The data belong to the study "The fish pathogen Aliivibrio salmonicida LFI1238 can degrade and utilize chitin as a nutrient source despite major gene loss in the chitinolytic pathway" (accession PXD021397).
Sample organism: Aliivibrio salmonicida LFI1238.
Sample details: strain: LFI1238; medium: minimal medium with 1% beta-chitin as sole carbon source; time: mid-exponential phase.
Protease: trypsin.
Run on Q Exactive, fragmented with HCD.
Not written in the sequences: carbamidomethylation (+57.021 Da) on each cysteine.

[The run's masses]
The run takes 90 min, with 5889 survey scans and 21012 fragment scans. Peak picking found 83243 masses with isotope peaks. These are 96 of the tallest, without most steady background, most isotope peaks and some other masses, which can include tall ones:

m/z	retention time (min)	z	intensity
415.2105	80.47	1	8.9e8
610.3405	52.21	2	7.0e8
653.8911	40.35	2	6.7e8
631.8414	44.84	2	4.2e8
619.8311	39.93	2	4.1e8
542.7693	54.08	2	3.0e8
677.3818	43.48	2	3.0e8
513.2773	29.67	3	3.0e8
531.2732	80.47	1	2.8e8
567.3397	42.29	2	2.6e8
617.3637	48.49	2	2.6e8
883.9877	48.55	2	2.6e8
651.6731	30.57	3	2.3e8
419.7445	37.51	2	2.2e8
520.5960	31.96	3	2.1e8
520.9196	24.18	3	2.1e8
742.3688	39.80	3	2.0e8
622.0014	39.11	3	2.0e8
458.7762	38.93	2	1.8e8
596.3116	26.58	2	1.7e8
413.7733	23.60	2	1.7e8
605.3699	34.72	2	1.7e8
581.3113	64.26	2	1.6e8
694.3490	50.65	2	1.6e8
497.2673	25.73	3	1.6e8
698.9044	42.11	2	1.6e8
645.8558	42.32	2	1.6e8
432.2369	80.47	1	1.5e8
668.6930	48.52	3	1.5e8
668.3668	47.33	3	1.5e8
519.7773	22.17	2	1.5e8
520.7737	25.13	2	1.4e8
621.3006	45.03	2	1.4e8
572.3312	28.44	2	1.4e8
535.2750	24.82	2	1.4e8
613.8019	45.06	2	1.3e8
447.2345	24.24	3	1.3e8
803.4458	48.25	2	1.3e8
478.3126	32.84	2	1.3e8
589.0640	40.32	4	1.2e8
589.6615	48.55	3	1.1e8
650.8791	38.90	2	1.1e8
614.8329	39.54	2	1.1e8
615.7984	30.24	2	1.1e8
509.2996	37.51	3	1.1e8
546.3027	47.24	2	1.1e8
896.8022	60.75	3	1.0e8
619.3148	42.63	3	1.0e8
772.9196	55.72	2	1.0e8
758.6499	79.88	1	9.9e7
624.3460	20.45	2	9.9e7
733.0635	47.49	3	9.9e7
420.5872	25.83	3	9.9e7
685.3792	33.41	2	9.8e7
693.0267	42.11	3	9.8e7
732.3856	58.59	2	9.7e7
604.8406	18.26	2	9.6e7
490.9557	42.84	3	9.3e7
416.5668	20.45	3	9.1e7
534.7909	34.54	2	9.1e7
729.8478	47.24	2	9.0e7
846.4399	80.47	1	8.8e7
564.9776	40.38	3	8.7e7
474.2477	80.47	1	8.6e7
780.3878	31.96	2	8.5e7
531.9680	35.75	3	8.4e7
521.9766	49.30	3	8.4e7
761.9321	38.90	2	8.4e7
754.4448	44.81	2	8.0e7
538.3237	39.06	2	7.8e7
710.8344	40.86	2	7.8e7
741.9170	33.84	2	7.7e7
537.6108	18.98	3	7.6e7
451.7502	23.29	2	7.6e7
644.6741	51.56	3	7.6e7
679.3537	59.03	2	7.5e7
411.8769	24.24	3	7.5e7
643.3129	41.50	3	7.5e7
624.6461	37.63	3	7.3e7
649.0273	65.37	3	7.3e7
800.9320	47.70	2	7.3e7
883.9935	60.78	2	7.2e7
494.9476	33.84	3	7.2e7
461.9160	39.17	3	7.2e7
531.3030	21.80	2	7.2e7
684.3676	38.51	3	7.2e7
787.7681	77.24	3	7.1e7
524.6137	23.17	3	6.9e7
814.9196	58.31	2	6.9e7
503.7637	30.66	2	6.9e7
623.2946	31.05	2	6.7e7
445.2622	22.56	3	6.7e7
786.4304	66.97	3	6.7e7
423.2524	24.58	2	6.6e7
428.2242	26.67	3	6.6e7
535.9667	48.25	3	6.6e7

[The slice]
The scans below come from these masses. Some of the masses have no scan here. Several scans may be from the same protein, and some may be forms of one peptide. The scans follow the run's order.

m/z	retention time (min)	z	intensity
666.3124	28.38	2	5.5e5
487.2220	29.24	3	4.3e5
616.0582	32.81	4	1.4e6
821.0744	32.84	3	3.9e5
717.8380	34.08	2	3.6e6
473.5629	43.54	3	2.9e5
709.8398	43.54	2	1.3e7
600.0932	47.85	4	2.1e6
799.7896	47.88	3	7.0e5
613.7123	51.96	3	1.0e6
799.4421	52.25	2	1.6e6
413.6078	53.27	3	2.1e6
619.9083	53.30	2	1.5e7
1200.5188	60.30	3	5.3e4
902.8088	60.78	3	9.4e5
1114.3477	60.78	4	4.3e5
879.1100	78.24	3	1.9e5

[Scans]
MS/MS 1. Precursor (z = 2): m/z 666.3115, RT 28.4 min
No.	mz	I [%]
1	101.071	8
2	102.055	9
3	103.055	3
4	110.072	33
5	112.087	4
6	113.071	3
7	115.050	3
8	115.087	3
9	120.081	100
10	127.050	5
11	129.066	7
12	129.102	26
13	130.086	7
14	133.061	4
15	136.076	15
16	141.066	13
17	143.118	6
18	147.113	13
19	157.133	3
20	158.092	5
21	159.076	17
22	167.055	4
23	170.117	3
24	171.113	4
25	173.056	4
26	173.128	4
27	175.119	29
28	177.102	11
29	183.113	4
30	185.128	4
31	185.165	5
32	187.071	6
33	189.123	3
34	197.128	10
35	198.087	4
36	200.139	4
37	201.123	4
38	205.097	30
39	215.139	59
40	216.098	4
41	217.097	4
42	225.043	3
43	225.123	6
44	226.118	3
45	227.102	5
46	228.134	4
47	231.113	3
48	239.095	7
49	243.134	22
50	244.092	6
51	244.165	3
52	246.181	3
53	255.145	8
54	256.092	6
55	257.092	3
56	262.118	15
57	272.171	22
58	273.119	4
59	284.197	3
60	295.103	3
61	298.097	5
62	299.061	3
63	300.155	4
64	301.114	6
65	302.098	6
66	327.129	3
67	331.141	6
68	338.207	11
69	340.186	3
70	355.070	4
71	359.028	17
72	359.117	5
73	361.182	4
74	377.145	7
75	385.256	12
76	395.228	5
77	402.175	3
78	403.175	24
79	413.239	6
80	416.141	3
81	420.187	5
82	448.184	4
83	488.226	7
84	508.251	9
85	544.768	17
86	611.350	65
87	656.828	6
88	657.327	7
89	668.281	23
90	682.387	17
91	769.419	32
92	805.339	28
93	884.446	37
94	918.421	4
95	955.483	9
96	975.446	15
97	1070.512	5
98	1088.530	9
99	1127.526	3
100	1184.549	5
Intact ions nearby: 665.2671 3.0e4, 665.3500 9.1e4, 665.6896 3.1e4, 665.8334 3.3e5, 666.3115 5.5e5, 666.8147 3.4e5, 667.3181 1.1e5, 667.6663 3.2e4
Assigned peaks: {"175.119": "y1", "272.171": "y2", "385.256": "y3", "611.350": "y5", "682.387": "y6", "769.419": "y7", "884.446": "y8", "955.483": "y9", "1070.512": "y10", "1127.526": "y11", "1184.549": "y12", "205.097": "b2", "262.118": "b3", "377.145": "b4", "448.184": "b5", "158.092": "y1-NH3", "255.145": "y2-NH3", "177.102": "a2", "420.187": "a5", "244.092": "internal GN(+0.98)A", "301.114": "internal GGN(+0.98)A", "302.098": "internal N(+0.98)AD", "340.186": "internal PEL", "359.117": "internal GN(+0.98)AD", "102.055": "immonium E", "112.087": "immonium R-NH3", "120.081": "immonium F"}
Hits:
#1 FGGN(+0.98)ADSAPELPR (90%)
Protein: Trigger factor (tig, B6EHK2)

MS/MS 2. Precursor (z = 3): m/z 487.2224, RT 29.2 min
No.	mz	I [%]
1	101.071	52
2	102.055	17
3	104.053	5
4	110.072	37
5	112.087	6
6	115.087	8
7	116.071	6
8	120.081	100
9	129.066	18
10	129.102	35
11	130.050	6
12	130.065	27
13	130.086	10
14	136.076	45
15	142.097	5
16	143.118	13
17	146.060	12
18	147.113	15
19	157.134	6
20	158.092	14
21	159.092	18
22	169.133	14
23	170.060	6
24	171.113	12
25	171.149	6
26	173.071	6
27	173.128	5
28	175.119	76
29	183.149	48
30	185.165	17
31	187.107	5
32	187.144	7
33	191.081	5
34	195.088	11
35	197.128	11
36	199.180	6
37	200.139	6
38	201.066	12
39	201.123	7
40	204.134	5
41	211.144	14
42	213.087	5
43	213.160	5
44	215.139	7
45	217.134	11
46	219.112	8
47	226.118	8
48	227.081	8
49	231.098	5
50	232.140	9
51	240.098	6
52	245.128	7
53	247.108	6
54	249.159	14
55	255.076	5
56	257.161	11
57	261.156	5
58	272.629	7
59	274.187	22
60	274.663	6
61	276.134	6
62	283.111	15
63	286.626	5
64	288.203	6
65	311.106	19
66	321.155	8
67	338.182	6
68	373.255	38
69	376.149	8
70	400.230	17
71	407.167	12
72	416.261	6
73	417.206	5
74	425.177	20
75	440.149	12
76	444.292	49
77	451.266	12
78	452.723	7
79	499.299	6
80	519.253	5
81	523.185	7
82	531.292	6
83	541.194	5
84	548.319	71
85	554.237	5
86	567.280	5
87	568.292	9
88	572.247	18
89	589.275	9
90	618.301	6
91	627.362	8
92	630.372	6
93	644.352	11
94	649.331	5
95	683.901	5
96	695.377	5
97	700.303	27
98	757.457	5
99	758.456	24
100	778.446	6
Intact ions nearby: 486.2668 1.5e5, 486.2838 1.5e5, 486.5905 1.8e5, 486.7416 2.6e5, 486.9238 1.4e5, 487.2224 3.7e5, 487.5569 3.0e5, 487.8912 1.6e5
Assigned peaks: nothing assigned
Hits: no confident match
Seems to contain ions of: HGETFQPIPLYR/3 at m/z 486.59, with y1 175.119, b2 195.088, y2 338.182, b4 425.177, y3 451.266, y4 548.319, b5 572.247, b6 700.303, y6 758.456

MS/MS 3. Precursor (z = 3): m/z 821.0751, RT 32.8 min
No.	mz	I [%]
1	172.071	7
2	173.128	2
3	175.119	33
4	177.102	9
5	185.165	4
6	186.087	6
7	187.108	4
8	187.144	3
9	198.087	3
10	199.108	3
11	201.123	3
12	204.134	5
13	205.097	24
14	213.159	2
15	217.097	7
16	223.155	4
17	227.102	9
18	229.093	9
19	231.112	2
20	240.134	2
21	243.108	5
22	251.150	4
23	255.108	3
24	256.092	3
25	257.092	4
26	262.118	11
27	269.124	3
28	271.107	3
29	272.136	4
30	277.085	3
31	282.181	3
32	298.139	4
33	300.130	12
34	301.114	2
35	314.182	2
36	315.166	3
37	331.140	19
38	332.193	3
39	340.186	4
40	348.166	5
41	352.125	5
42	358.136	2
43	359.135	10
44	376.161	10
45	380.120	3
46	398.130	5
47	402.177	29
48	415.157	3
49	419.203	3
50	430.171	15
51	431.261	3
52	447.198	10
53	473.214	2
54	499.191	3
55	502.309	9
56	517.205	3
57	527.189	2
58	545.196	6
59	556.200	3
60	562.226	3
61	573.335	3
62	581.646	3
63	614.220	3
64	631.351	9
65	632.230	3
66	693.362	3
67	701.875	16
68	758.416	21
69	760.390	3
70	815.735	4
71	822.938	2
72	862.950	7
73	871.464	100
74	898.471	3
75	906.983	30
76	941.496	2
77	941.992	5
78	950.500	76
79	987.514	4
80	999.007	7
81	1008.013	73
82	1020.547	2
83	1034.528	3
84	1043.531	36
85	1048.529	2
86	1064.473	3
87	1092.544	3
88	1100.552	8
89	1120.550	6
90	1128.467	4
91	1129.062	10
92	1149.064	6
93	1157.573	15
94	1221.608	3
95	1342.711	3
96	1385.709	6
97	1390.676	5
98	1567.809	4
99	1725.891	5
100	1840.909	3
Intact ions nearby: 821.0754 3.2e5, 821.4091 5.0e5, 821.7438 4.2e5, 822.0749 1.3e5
Relative to scan 1, this peptide measures about 1129.60 Da heavier. Shared peaks include that scan's b2, b3 and y1.
Assigned peaks: {"175.119": "y1", "502.309": "y4", "631.351": "y5", "760.390": "y6", "1020.547": "y8", "701.875": "y11++", "758.416": "y12++", "822.938": "y13++", "871.464": "y14++", "906.983": "y15++", "950.500": "y16++", "1008.013": "y17++", "1043.531": "y18++", "1100.552": "y19++", "1129.062": "y20++", "1157.573": "y21++", "205.097": "b2", "262.118": "b3", "376.161": "b4", "447.198": "b5", "562.226": "b6", "1385.709": "y11-NH3", "693.362": "y11-NH3++", "862.950": "y14-NH3++", "898.471": "y15-NH3++", "941.496": "y16-H2O++", "941.992": "y16-NH3++", "999.007": "y17-H2O++", "1034.528": "y18-H2O++", "1120.550": "y20-NH3++", "1149.064": "y21-NH3++", "359.135": "b4-NH3", "430.171": "b5-NH3", "545.196": "b6-NH3", "632.230": "b7-NH3", "177.102": "a2", "348.166": "a4", "419.203": "a5", "172.071": "internal GN", "186.087": "internal NA", "199.108": "internal PE-CO", "227.102": "internal PE", "229.093": "internal GGN", "243.108": "internal GNA", "298.139": "internal APE", "300.130": "internal GGNA", "301.114": "internal NAD", "340.186": "internal PEL", "358.136": "internal GNAD"}
Hits:
#1 FGGNADSAPELPRELFEEQAKR (99%)
Protein: Trigger factor (tig, B6EHK2)
Probably co-isolated: AAEM(+15.99)SFADEVAAVQKG/2 at m/z 820.38, with y2 204.134, y3 332.193, y4 431.261, y6 573.335, y10 987.514, y12 1221.608

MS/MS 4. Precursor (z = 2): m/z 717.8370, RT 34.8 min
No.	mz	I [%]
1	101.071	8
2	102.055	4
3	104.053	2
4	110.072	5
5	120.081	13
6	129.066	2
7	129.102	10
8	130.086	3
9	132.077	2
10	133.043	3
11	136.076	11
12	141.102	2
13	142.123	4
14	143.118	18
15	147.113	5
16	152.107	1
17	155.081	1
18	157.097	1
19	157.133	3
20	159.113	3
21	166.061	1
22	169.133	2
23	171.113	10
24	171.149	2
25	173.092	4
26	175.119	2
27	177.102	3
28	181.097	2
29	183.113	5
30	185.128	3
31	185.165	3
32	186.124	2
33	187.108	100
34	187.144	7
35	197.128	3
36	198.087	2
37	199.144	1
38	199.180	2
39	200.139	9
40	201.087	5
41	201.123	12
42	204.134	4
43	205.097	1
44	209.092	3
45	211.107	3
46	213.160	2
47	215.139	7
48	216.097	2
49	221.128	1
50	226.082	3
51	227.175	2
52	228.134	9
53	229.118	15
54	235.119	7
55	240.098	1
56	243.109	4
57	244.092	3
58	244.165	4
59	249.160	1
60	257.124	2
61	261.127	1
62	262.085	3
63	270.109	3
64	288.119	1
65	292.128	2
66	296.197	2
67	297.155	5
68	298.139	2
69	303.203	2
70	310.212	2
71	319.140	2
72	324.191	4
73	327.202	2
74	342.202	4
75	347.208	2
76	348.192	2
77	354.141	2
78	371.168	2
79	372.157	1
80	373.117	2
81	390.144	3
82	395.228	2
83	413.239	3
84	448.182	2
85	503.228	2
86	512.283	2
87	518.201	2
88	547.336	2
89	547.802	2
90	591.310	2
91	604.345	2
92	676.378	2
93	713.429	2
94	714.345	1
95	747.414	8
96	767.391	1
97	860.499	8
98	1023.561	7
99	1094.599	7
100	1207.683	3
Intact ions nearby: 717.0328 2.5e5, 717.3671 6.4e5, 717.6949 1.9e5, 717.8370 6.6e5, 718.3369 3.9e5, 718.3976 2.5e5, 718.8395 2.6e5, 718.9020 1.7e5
Assigned peaks: {"187.108": "y2", "171.113": "b2", "228.134": "b3", "297.155": "y3-H2O", "298.139": "y3-NH3", "714.345": "b7-NH3", "143.118": "a2", "200.139": "a3", "319.140": "internal GFN", "371.168": "internal NQQ", "390.144": "internal M(+15.99)NQ", "448.182": "internal GFNE", "503.228": "internal LM(+15.99)NQ", "518.201": "internal M(+15.99)NQQ", "101.071": "immonium Q", "102.055": "immonium E", "104.053": "immonium M", "120.081": "immonium F"}
Hits:
#1 AVGFNELM(+15.99)NQQPA (90%)
Protein: Trigger factor (tig, B6EHK2)
Probably co-isolated: EVIAYIAERFPK/2 at m/z 718.40, with y1 147.113, b2 229.118, y2 244.165, b3 342.202, b4 413.239, y4 547.336, y5 676.378, y6 747.414, y7 860.499, y8 1023.561, y9 1094.599, y10 1207.683

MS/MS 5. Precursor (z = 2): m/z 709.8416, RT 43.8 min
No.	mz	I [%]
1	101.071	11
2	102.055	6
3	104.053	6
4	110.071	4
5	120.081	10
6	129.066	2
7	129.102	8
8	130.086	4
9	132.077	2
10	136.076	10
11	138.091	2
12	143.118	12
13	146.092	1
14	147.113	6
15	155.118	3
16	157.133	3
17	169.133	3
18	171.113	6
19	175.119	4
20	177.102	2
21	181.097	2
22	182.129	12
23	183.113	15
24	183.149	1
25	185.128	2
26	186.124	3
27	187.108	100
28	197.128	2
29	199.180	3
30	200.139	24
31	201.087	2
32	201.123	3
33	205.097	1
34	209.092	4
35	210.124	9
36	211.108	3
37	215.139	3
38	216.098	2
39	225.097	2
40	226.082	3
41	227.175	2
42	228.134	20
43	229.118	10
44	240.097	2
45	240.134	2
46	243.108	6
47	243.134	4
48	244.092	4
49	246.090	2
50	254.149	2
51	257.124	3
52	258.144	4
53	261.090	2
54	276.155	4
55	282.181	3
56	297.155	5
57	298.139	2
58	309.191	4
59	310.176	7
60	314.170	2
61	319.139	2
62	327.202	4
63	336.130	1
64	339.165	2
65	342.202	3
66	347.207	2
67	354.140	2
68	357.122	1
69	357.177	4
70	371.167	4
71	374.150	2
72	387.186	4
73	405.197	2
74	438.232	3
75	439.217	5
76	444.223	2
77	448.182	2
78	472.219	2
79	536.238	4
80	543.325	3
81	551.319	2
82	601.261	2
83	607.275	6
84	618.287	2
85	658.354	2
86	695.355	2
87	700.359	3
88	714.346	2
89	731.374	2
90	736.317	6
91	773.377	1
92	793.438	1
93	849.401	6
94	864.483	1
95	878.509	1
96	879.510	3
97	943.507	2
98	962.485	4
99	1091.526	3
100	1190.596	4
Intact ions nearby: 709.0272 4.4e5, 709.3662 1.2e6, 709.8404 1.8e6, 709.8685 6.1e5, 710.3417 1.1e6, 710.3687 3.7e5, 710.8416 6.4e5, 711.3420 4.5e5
Against scan 4, the neutral mass is about 15.99 Da lighter. The peaks in common include scan 4's b2, b3 and y2.
Assigned peaks: {"187.108": "y2", "171.113": "b2", "228.134": "b3", "618.287": "b6", "731.374": "b7", "297.155": "y3-H2O", "298.139": "y3-NH3", "210.124": "b3-H2O", "472.219": "b5-NH3", "601.261": "b6-NH3", "714.346": "b7-NH3", "143.118": "a2", "200.139": "a3", "319.139": "internal GFN", "339.165": "internal NEL-H2O", "357.177": "internal NEL", "371.167": "internal NQQ", "374.150": "internal MNQ", "448.182": "internal GFNE", "101.071": "immonium Q", "102.055": "immonium E", "104.053": "immonium M", "120.081": "immonium F"}
Hits:
#1 AVGFNELMNQQPA (90%)
Protein: Trigger factor (tig, B6EHK2)

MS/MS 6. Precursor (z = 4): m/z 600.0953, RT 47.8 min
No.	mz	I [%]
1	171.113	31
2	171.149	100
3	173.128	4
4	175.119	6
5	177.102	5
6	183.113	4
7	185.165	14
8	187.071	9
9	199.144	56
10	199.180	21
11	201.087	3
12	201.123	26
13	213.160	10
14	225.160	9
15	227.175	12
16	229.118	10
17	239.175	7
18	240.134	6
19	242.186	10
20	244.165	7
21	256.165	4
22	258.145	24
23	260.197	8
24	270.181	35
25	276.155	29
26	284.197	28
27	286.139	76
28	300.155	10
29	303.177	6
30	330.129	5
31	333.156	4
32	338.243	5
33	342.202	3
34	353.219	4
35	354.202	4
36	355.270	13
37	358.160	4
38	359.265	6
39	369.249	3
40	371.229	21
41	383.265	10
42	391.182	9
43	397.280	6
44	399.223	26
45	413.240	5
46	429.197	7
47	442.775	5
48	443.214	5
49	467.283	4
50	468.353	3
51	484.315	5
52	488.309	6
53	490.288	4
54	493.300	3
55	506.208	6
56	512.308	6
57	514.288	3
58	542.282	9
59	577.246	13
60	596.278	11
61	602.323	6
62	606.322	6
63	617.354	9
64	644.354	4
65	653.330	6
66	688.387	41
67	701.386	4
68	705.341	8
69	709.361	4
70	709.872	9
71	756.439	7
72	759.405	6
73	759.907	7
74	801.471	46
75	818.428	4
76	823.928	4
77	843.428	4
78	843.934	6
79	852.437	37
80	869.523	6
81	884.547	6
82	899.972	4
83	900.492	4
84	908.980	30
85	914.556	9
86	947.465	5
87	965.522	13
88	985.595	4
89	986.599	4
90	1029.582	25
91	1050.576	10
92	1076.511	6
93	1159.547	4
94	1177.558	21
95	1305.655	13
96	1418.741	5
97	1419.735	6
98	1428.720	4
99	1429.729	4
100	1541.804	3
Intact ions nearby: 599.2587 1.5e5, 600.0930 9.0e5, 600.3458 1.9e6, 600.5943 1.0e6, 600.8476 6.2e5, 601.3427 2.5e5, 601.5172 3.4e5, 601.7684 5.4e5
Assigned peaks: {"276.155": "y2", "391.182": "y3", "506.208": "y4", "577.246": "y5", "705.341": "y6", "818.428": "y7", "947.465": "y8", "1076.511": "y9", "1177.558": "y10", "1305.655": "y11", "653.330": "y11++", "1418.741": "y12", "709.872": "y12++", "759.405": "y13++", "823.928": "y14++", "852.437": "y15++", "908.980": "y16++", "606.322": "y16+++", "965.522": "y17++", "1050.576": "y19++", "199.144": "b2", "258.145": "y2-H2O", "1159.547": "y10-H2O", "843.428": "y15-H2O++", "899.972": "y16-H2O++", "171.149": "a2", "256.165": "internal VVG", "270.181": "internal VGL", "284.197": "internal GLL", "286.139": "internal GEV", "300.155": "internal LGE", "342.202": "internal EVI", "353.219": "internal ELK-H2O", "369.249": "internal VVGL", "371.229": "internal ELK", "383.265": "internal VGLL", "397.280": "internal GLLL", "399.223": "internal LGEV", "413.240": "internal LLGE", "759.907": "y13++ iso1", "843.934": "y15-H2O++ iso1", "1419.735": "y12 iso1"}
Hits:
#1 VVVGLLLGEVIKTEELKADDEK (99%)
Protein: Trigger factor (tig, B6EHK2)

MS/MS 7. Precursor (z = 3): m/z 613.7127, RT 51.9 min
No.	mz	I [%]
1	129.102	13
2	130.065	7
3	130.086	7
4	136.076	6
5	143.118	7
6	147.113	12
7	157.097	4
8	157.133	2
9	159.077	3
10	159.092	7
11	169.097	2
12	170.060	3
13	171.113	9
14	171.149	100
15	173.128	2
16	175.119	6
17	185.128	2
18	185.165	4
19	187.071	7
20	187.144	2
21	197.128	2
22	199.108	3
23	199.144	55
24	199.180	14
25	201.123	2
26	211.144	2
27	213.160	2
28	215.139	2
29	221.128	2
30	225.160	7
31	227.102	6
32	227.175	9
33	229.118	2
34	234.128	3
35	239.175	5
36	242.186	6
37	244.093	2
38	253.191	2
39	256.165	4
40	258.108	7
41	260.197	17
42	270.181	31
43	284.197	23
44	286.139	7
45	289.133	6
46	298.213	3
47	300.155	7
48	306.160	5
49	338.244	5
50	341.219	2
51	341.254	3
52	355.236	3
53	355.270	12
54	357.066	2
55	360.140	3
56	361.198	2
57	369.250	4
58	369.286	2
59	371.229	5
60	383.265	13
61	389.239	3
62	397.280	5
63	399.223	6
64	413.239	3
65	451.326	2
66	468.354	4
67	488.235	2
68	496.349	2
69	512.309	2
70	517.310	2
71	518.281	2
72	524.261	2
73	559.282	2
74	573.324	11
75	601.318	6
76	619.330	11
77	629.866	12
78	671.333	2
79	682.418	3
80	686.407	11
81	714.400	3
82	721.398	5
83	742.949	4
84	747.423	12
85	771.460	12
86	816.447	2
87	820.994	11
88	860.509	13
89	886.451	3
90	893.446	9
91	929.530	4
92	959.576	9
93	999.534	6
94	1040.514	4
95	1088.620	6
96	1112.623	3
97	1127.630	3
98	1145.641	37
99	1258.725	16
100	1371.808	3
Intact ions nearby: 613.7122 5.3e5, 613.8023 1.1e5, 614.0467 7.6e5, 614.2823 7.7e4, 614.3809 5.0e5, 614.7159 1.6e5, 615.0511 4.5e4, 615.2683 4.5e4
Compared with scan 6, the neutral mass is about 558.24 Da lighter. Shared peaks include that scan's b2. Moved by the same mass: scan 6's y7 to 260.197 (y2 here), y8 to 389.239 (y3 here), y9 to 518.281 (y4 here), y10 to 619.330 (y5 here), y11 to 747.423 (y6 here).
Assigned peaks: {"147.113": "y1", "260.197": "y2", "389.239": "y3", "518.281": "y4", "619.330": "y5", "747.423": "y6", "860.509": "y7", "959.576": "y8", "1088.620": "y9", "1145.641": "y10", "573.324": "y10++", "1258.725": "y11", "629.866": "y11++", "1371.808": "y12", "686.407": "y12++", "742.949": "y13++", "771.460": "y14++", "820.994": "y15++", "199.144": "b2", "298.213": "b3", "355.236": "b4", "129.102": "y1-H2O", "130.086": "y1-NH3", "242.186": "y2-H2O", "371.229": "y3-H2O", "601.318": "y5-H2O", "1127.630": "y10-H2O", "171.149": "a2", "143.118": "internal GL-CO", "157.097": "internal VG", "159.077": "internal GE-CO", "171.113": "internal GL", "185.165": "internal VI-CO", "187.071": "internal GE", "199.180": "internal LL-CO", "201.123": "internal EV-CO", "213.160": "internal VI", "227.175": "internal LL", "229.118": "internal EV", "256.165": "internal VVG", "270.181": "internal VGL", "284.197": "internal GLL", "286.139": "internal GEV", "300.155": "internal LGE", "341.254": "internal VIK", "360.140": "internal TEE", "369.250": "internal VVGL", "383.265": "internal VGLL", "397.280": "internal GLLL", "399.223": "internal LGEV", "413.239": "internal LLGE", "488.235": "internal KTEE"}
Hits:
#1 VVVGLLLGEVIKTEELK (99%)
Protein: Trigger factor (tig, B6EHK2)

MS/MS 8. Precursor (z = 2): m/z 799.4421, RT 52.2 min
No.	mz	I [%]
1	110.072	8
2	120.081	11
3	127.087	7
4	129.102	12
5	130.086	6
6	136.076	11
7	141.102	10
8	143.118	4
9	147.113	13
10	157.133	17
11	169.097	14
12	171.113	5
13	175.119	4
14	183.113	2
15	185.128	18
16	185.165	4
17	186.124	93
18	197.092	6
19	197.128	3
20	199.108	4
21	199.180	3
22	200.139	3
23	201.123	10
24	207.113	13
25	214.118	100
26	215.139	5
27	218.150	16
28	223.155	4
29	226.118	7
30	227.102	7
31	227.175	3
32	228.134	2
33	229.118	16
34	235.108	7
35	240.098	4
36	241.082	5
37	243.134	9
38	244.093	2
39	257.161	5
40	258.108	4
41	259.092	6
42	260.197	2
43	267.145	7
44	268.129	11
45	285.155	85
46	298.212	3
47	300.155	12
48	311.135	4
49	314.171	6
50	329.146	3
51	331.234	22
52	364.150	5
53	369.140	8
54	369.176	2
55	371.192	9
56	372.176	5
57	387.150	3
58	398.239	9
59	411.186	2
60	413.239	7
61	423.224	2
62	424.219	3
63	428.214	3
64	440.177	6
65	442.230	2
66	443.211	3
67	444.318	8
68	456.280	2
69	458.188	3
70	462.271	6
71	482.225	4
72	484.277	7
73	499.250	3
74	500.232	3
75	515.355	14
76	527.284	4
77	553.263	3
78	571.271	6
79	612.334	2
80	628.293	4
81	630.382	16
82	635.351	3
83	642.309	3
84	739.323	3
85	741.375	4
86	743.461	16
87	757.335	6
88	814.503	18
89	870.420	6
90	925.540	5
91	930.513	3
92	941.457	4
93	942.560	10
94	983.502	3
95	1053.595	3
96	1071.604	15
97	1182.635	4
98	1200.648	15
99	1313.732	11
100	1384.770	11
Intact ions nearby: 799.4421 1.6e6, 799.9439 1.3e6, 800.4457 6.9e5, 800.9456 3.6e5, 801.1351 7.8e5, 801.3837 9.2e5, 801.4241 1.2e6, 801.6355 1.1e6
Assigned peaks: {"147.113": "y1", "218.150": "y2", "331.234": "y3", "444.318": "y4", "515.355": "y5", "630.382": "y6", "743.461": "y7", "814.503": "y8", "942.560": "y9", "1071.604": "y10", "1200.648": "y11", "1313.732": "y12", "1384.770": "y13", "214.118": "b2", "285.155": "b3", "398.239": "b4", "527.284": "b5", "129.102": "y1-H2O", "130.086": "y1-NH3", "200.139": "y2-H2O", "201.123": "y2-NH3", "925.540": "y9-NH3", "1053.595": "y10-H2O", "1182.635": "y11-H2O", "197.092": "b2-NH3", "267.145": "b3-H2O", "268.129": "b3-NH3", "186.124": "a2", "257.161": "a3", "143.118": "internal VA-CO", "157.133": "internal AL-CO", "171.113": "internal VA", "185.128": "internal AL", "199.180": "internal IL-CO", "215.139": "internal LE-CO", "227.175": "internal IL", "229.118": "internal ID", "240.098": "internal EQ-H2O", "241.082": "internal EE-H2O", "243.134": "internal LE", "258.108": "internal EQ", "259.092": "internal EE", "298.212": "internal AIL", "300.155": "internal AID", "311.135": "internal EQA-H2O", "314.171": "internal ALE", "329.146": "internal EQA", "369.140": "internal EEQ-H2O", "371.192": "internal AIDA", "372.176": "internal LEE", "387.150": "internal EEQ", "413.239": "internal VALE", "428.214": "internal QAID", "442.230": "internal EQAI", "443.211": "internal ALEE", "458.188": "internal EEQA", "500.232": "internal LEEQ"}
Hits:
#1 NVALEEQAIDAILAK (99%)
Protein: Trigger factor (tig, B6EHK2)

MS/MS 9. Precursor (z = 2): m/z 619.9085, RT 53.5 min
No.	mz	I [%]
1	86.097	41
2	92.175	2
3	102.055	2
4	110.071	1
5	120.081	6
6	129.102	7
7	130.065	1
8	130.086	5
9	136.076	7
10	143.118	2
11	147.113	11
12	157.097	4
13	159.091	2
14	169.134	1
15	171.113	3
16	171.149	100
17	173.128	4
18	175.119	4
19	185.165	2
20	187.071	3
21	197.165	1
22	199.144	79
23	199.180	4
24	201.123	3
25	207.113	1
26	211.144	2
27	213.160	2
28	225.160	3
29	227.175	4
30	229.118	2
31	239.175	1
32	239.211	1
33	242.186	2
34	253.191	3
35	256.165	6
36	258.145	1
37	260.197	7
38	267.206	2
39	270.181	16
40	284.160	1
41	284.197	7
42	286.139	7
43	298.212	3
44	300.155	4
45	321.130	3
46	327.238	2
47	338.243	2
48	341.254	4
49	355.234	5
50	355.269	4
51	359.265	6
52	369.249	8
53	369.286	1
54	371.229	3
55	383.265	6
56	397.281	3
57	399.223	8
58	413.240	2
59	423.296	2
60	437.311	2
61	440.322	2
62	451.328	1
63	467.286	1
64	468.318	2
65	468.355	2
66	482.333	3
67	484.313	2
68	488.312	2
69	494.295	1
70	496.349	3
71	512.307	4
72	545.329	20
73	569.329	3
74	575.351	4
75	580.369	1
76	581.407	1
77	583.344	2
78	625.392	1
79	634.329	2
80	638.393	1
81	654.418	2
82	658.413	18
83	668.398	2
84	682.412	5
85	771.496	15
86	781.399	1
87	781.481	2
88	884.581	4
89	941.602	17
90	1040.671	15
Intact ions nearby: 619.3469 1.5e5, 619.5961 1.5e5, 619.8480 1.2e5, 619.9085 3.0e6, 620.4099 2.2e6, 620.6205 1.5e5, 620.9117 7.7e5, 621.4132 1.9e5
Against scan 7, the neutral mass is about 600.31 Da lighter. Recurring here: scan 7's b2, b3, b4, y1 and y2. Moved by the same mass: scan 7's y8 to 359.265 (y3 here), y9 to 488.312 (y4 here), y10 to 545.329 (y5 here), y11 to 658.413 (y6 here), y12 to 771.496 (y7 here).
Assigned peaks: {"147.113": "y1", "260.197": "y2", "359.265": "y3", "488.312": "y4", "545.329": "y5", "658.413": "y6", "771.496": "y7", "884.581": "y8", "941.602": "y9", "1040.671": "y10", "199.144": "b2", "298.212": "b3", "355.234": "b4", "468.318": "b5", "581.407": "b6", "129.102": "y1-H2O", "130.086": "y1-NH3", "242.186": "y2-H2O", "341.254": "y3-H2O", "171.149": "a2", "327.238": "a4", "440.322": "a5", "143.118": "internal GL-CO", "157.097": "internal VG", "171.113": "internal GL", "185.165": "internal VI-CO", "187.071": "internal GE", "199.180": "internal LL-CO", "201.123": "internal EV-CO", "213.160": "internal VI", "227.175": "internal LL", "229.118": "internal EV", "256.165": "internal VVG", "270.181": "internal VGL", "284.197": "internal GLL", "286.139": "internal GEV", "300.155": "internal LGE", "369.249": "internal VVGL", "383.265": "internal VGLL", "397.281": "internal GLLL", "399.223": "internal LGEV", "413.240": "internal LLGE", "86.097": "immonium L/I", "102.055": "immonium E"}
Hits:
#1 VVVGLLLGEVIK (99%)
Protein: Trigger factor (tig, B6EHK2)

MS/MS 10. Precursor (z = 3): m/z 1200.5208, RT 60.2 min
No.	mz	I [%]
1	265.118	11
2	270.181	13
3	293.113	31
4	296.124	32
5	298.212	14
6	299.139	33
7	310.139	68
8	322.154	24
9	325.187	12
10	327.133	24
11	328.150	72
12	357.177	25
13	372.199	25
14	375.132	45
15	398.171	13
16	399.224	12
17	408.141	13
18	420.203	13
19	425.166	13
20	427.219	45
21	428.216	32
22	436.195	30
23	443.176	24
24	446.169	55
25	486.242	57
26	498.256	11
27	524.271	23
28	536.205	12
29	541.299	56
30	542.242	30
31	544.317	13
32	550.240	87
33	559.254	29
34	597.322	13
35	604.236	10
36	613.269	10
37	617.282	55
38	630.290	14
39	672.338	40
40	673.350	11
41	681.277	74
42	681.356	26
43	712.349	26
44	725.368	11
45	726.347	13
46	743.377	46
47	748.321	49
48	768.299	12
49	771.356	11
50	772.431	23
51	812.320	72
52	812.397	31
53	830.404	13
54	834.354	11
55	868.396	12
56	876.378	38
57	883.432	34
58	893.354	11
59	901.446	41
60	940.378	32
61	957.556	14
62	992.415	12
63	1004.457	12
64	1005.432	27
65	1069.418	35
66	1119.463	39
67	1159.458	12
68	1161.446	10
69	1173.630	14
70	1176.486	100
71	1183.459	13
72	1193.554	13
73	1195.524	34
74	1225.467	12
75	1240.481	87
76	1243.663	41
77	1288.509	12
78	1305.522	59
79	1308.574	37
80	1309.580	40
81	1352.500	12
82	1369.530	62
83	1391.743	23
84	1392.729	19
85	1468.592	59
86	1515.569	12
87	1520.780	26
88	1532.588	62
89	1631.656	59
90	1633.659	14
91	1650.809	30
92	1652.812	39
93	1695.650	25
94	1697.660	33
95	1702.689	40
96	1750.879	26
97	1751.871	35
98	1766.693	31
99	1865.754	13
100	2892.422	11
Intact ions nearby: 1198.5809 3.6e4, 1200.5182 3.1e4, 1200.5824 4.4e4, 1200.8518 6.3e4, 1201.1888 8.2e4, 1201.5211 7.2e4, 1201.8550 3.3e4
Assigned peaks: {"322.154": "y2", "436.195": "y3", "550.240": "y4", "681.277": "y5", "812.320": "y6", "940.378": "y7", "1069.418": "y8", "1183.459": "y9", "1240.481": "y10", "1369.530": "y11", "1532.588": "y12", "1695.650": "y13", "1766.693": "y14", "1865.754": "y15", "298.212": "b3", "541.299": "b5", "672.338": "b6", "743.377": "b7", "830.404": "b8", "901.446": "b9", "1193.554": "b11", "1308.574": "b12", "372.199": "y3-CH4SO", "486.242": "y4-CH4SO", "617.282": "y5-CH4SO", "748.321": "y6-CH4SO", "876.378": "y7-CH4SO", "1119.463": "y9-CH4SO", "1176.486": "y10-CH4SO", "1305.522": "y11-CH4SO", "1352.500": "y11-NH3", "1468.592": "y12-CH4SO", "1515.569": "y12-NH3", "1631.656": "y13-CH4SO", "1702.689": "y14-CH4SO", "524.271": "b5-NH3", "725.368": "b7-H2O", "726.347": "b7-NH3", "812.397": "b8-H2O", "883.432": "b9-H2O", "270.181": "internal VVA", "310.139": "internal PTE-H2O", "328.150": "internal PTE", "357.177": "internal INE", "375.132": "internal NEM", "398.171": "internal AYY", "399.224": "internal EVVA", "408.141": "internal YED", "427.219": "internal PTEV", "443.176": "internal EDPT", "446.169": "internal NEMA", "597.322": "internal PTEVVA", "1309.580": "b12 iso1"}
Hits:
#1 ALINEMASAYEDPTEVVAYYEGNEQMMNNM(+15.99)R (99%)
Protein: Trigger factor (tig, B6EHK2)

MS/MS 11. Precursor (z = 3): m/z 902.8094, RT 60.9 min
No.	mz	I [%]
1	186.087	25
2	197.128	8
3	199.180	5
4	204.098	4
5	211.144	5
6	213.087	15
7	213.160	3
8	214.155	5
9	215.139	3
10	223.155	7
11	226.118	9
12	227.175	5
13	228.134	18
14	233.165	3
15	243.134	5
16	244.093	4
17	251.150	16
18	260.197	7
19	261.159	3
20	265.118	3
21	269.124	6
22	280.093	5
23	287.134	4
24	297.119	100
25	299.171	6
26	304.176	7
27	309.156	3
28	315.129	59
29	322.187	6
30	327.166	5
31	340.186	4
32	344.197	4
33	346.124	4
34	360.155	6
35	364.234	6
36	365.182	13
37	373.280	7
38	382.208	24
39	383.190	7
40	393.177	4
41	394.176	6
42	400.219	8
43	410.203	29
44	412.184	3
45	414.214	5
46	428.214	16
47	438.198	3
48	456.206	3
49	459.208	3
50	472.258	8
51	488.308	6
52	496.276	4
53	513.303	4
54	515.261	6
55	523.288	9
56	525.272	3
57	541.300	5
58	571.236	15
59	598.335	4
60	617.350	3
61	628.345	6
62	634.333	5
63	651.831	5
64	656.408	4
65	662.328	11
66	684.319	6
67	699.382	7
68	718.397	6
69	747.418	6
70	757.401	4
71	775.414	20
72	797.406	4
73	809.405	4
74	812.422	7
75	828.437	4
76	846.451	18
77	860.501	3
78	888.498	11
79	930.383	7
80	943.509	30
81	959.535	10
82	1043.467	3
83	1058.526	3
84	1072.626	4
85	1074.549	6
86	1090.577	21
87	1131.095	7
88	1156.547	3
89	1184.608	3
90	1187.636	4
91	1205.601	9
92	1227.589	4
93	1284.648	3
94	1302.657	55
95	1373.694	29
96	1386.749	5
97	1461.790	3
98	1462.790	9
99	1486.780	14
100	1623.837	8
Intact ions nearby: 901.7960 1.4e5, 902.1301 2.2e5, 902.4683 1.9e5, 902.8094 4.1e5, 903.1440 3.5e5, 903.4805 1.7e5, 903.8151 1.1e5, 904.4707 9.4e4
Assigned peaks: nothing assigned
Hits: unidentified

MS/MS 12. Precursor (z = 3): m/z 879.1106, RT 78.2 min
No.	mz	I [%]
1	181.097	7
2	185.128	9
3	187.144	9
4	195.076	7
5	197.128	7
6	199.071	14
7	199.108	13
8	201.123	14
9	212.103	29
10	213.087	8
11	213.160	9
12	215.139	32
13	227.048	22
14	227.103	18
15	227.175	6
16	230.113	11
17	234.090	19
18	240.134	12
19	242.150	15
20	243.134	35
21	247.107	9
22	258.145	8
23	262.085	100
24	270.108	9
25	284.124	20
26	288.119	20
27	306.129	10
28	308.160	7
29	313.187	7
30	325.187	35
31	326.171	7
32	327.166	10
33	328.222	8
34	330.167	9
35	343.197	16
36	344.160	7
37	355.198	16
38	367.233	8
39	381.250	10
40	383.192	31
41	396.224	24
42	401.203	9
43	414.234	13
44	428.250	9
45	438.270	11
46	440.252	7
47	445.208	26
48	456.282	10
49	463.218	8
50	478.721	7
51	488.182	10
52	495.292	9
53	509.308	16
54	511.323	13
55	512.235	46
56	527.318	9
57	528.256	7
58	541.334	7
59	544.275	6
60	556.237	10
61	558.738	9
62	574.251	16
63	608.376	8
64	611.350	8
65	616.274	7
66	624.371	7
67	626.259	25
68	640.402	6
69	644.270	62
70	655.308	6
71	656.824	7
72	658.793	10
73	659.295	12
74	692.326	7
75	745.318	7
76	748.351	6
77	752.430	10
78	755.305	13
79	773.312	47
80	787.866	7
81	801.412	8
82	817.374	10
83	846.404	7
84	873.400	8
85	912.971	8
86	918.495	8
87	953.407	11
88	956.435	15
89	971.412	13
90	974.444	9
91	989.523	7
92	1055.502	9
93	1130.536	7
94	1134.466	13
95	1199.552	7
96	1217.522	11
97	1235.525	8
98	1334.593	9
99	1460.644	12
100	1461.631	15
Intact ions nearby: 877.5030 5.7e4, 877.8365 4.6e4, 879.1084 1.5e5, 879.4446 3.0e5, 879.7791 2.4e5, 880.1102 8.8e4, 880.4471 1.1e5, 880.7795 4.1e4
Assigned peaks: {"306.129": "y3", "262.085": "b2", "488.182": "b4", "644.270": "b6", "773.312": "b7", "971.412": "b9", "1134.466": "b10", "1235.525": "b11", "1334.593": "b12", "288.119": "y3-H2O", "401.203": "y4-H2O", "626.259": "b6-H2O", "755.305": "b7-H2O", "953.407": "b9-H2O", "1217.522": "b11-H2O", "1460.644": "b14-H2O", "234.090": "a2", "616.274": "a6", "745.318": "a7", "240.134": "internal TVG-H2O", "258.145": "internal TVG", "284.124": "internal PEG", "308.160": "internal VEP-H2O", "313.187": "internal ALQ", "325.187": "internal LQT-H2O", "326.171": "internal VEP", "328.222": "internal TIL", "330.167": "internal LES", "343.197": "internal LQT", "383.192": "internal PEGV", "414.234": "internal ALQT", "456.282": "internal LQTI", "463.218": "internal PTYT", "512.235": "internal PEGVE"}
Hits:
#1 TCPEGVEPTYTVGSLVALQTILESA (90%)
Protein: 5'-nucleotidase (VSAL_II0779, B6ES48)

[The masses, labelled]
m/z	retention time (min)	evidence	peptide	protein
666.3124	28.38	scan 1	FGGN(+0.98)ADSAPELPR	tig
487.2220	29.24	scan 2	unassigned	-
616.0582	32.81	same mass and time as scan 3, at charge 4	FGGNADSAPELPRELFEEQAKR	tig
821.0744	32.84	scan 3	FGGNADSAPELPRELFEEQAKR	tig
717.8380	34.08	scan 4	AVGFNELM(+15.99)NQQPA	tig
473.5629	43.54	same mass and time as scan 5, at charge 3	AVGFNELMNQQPA	tig
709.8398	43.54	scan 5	AVGFNELMNQQPA	tig
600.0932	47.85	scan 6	VVVGLLLGEVIKTEELKADDEK	tig
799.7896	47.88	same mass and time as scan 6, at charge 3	VVVGLLLGEVIKTEELKADDEK	tig
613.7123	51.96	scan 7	VVVGLLLGEVIKTEELK	tig
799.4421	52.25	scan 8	NVALEEQAIDAILAK	tig
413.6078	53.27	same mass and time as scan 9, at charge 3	VVVGLLLGEVIK	tig
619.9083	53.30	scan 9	VVVGLLLGEVIK	tig
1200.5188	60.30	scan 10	ALINEMASAYEDPTEVVAYYEGNEQMMNNM(+15.99)R	tig
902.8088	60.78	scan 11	unassigned	-
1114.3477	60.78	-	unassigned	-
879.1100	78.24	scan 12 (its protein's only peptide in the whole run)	TCPEGVEPTYTVGSLVALQTILESA	5'-nucleotidase (B6ES48) (rests on one peptide)

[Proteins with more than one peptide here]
- Scans 1, 3, 4, 5, 6, 7, 8, 9 and 10: 8 peptides of Trigger factor (tig, B6EHK2). These scans cover residues 321-342, 344-365, 368-413 and 420-432 of its 432 residues.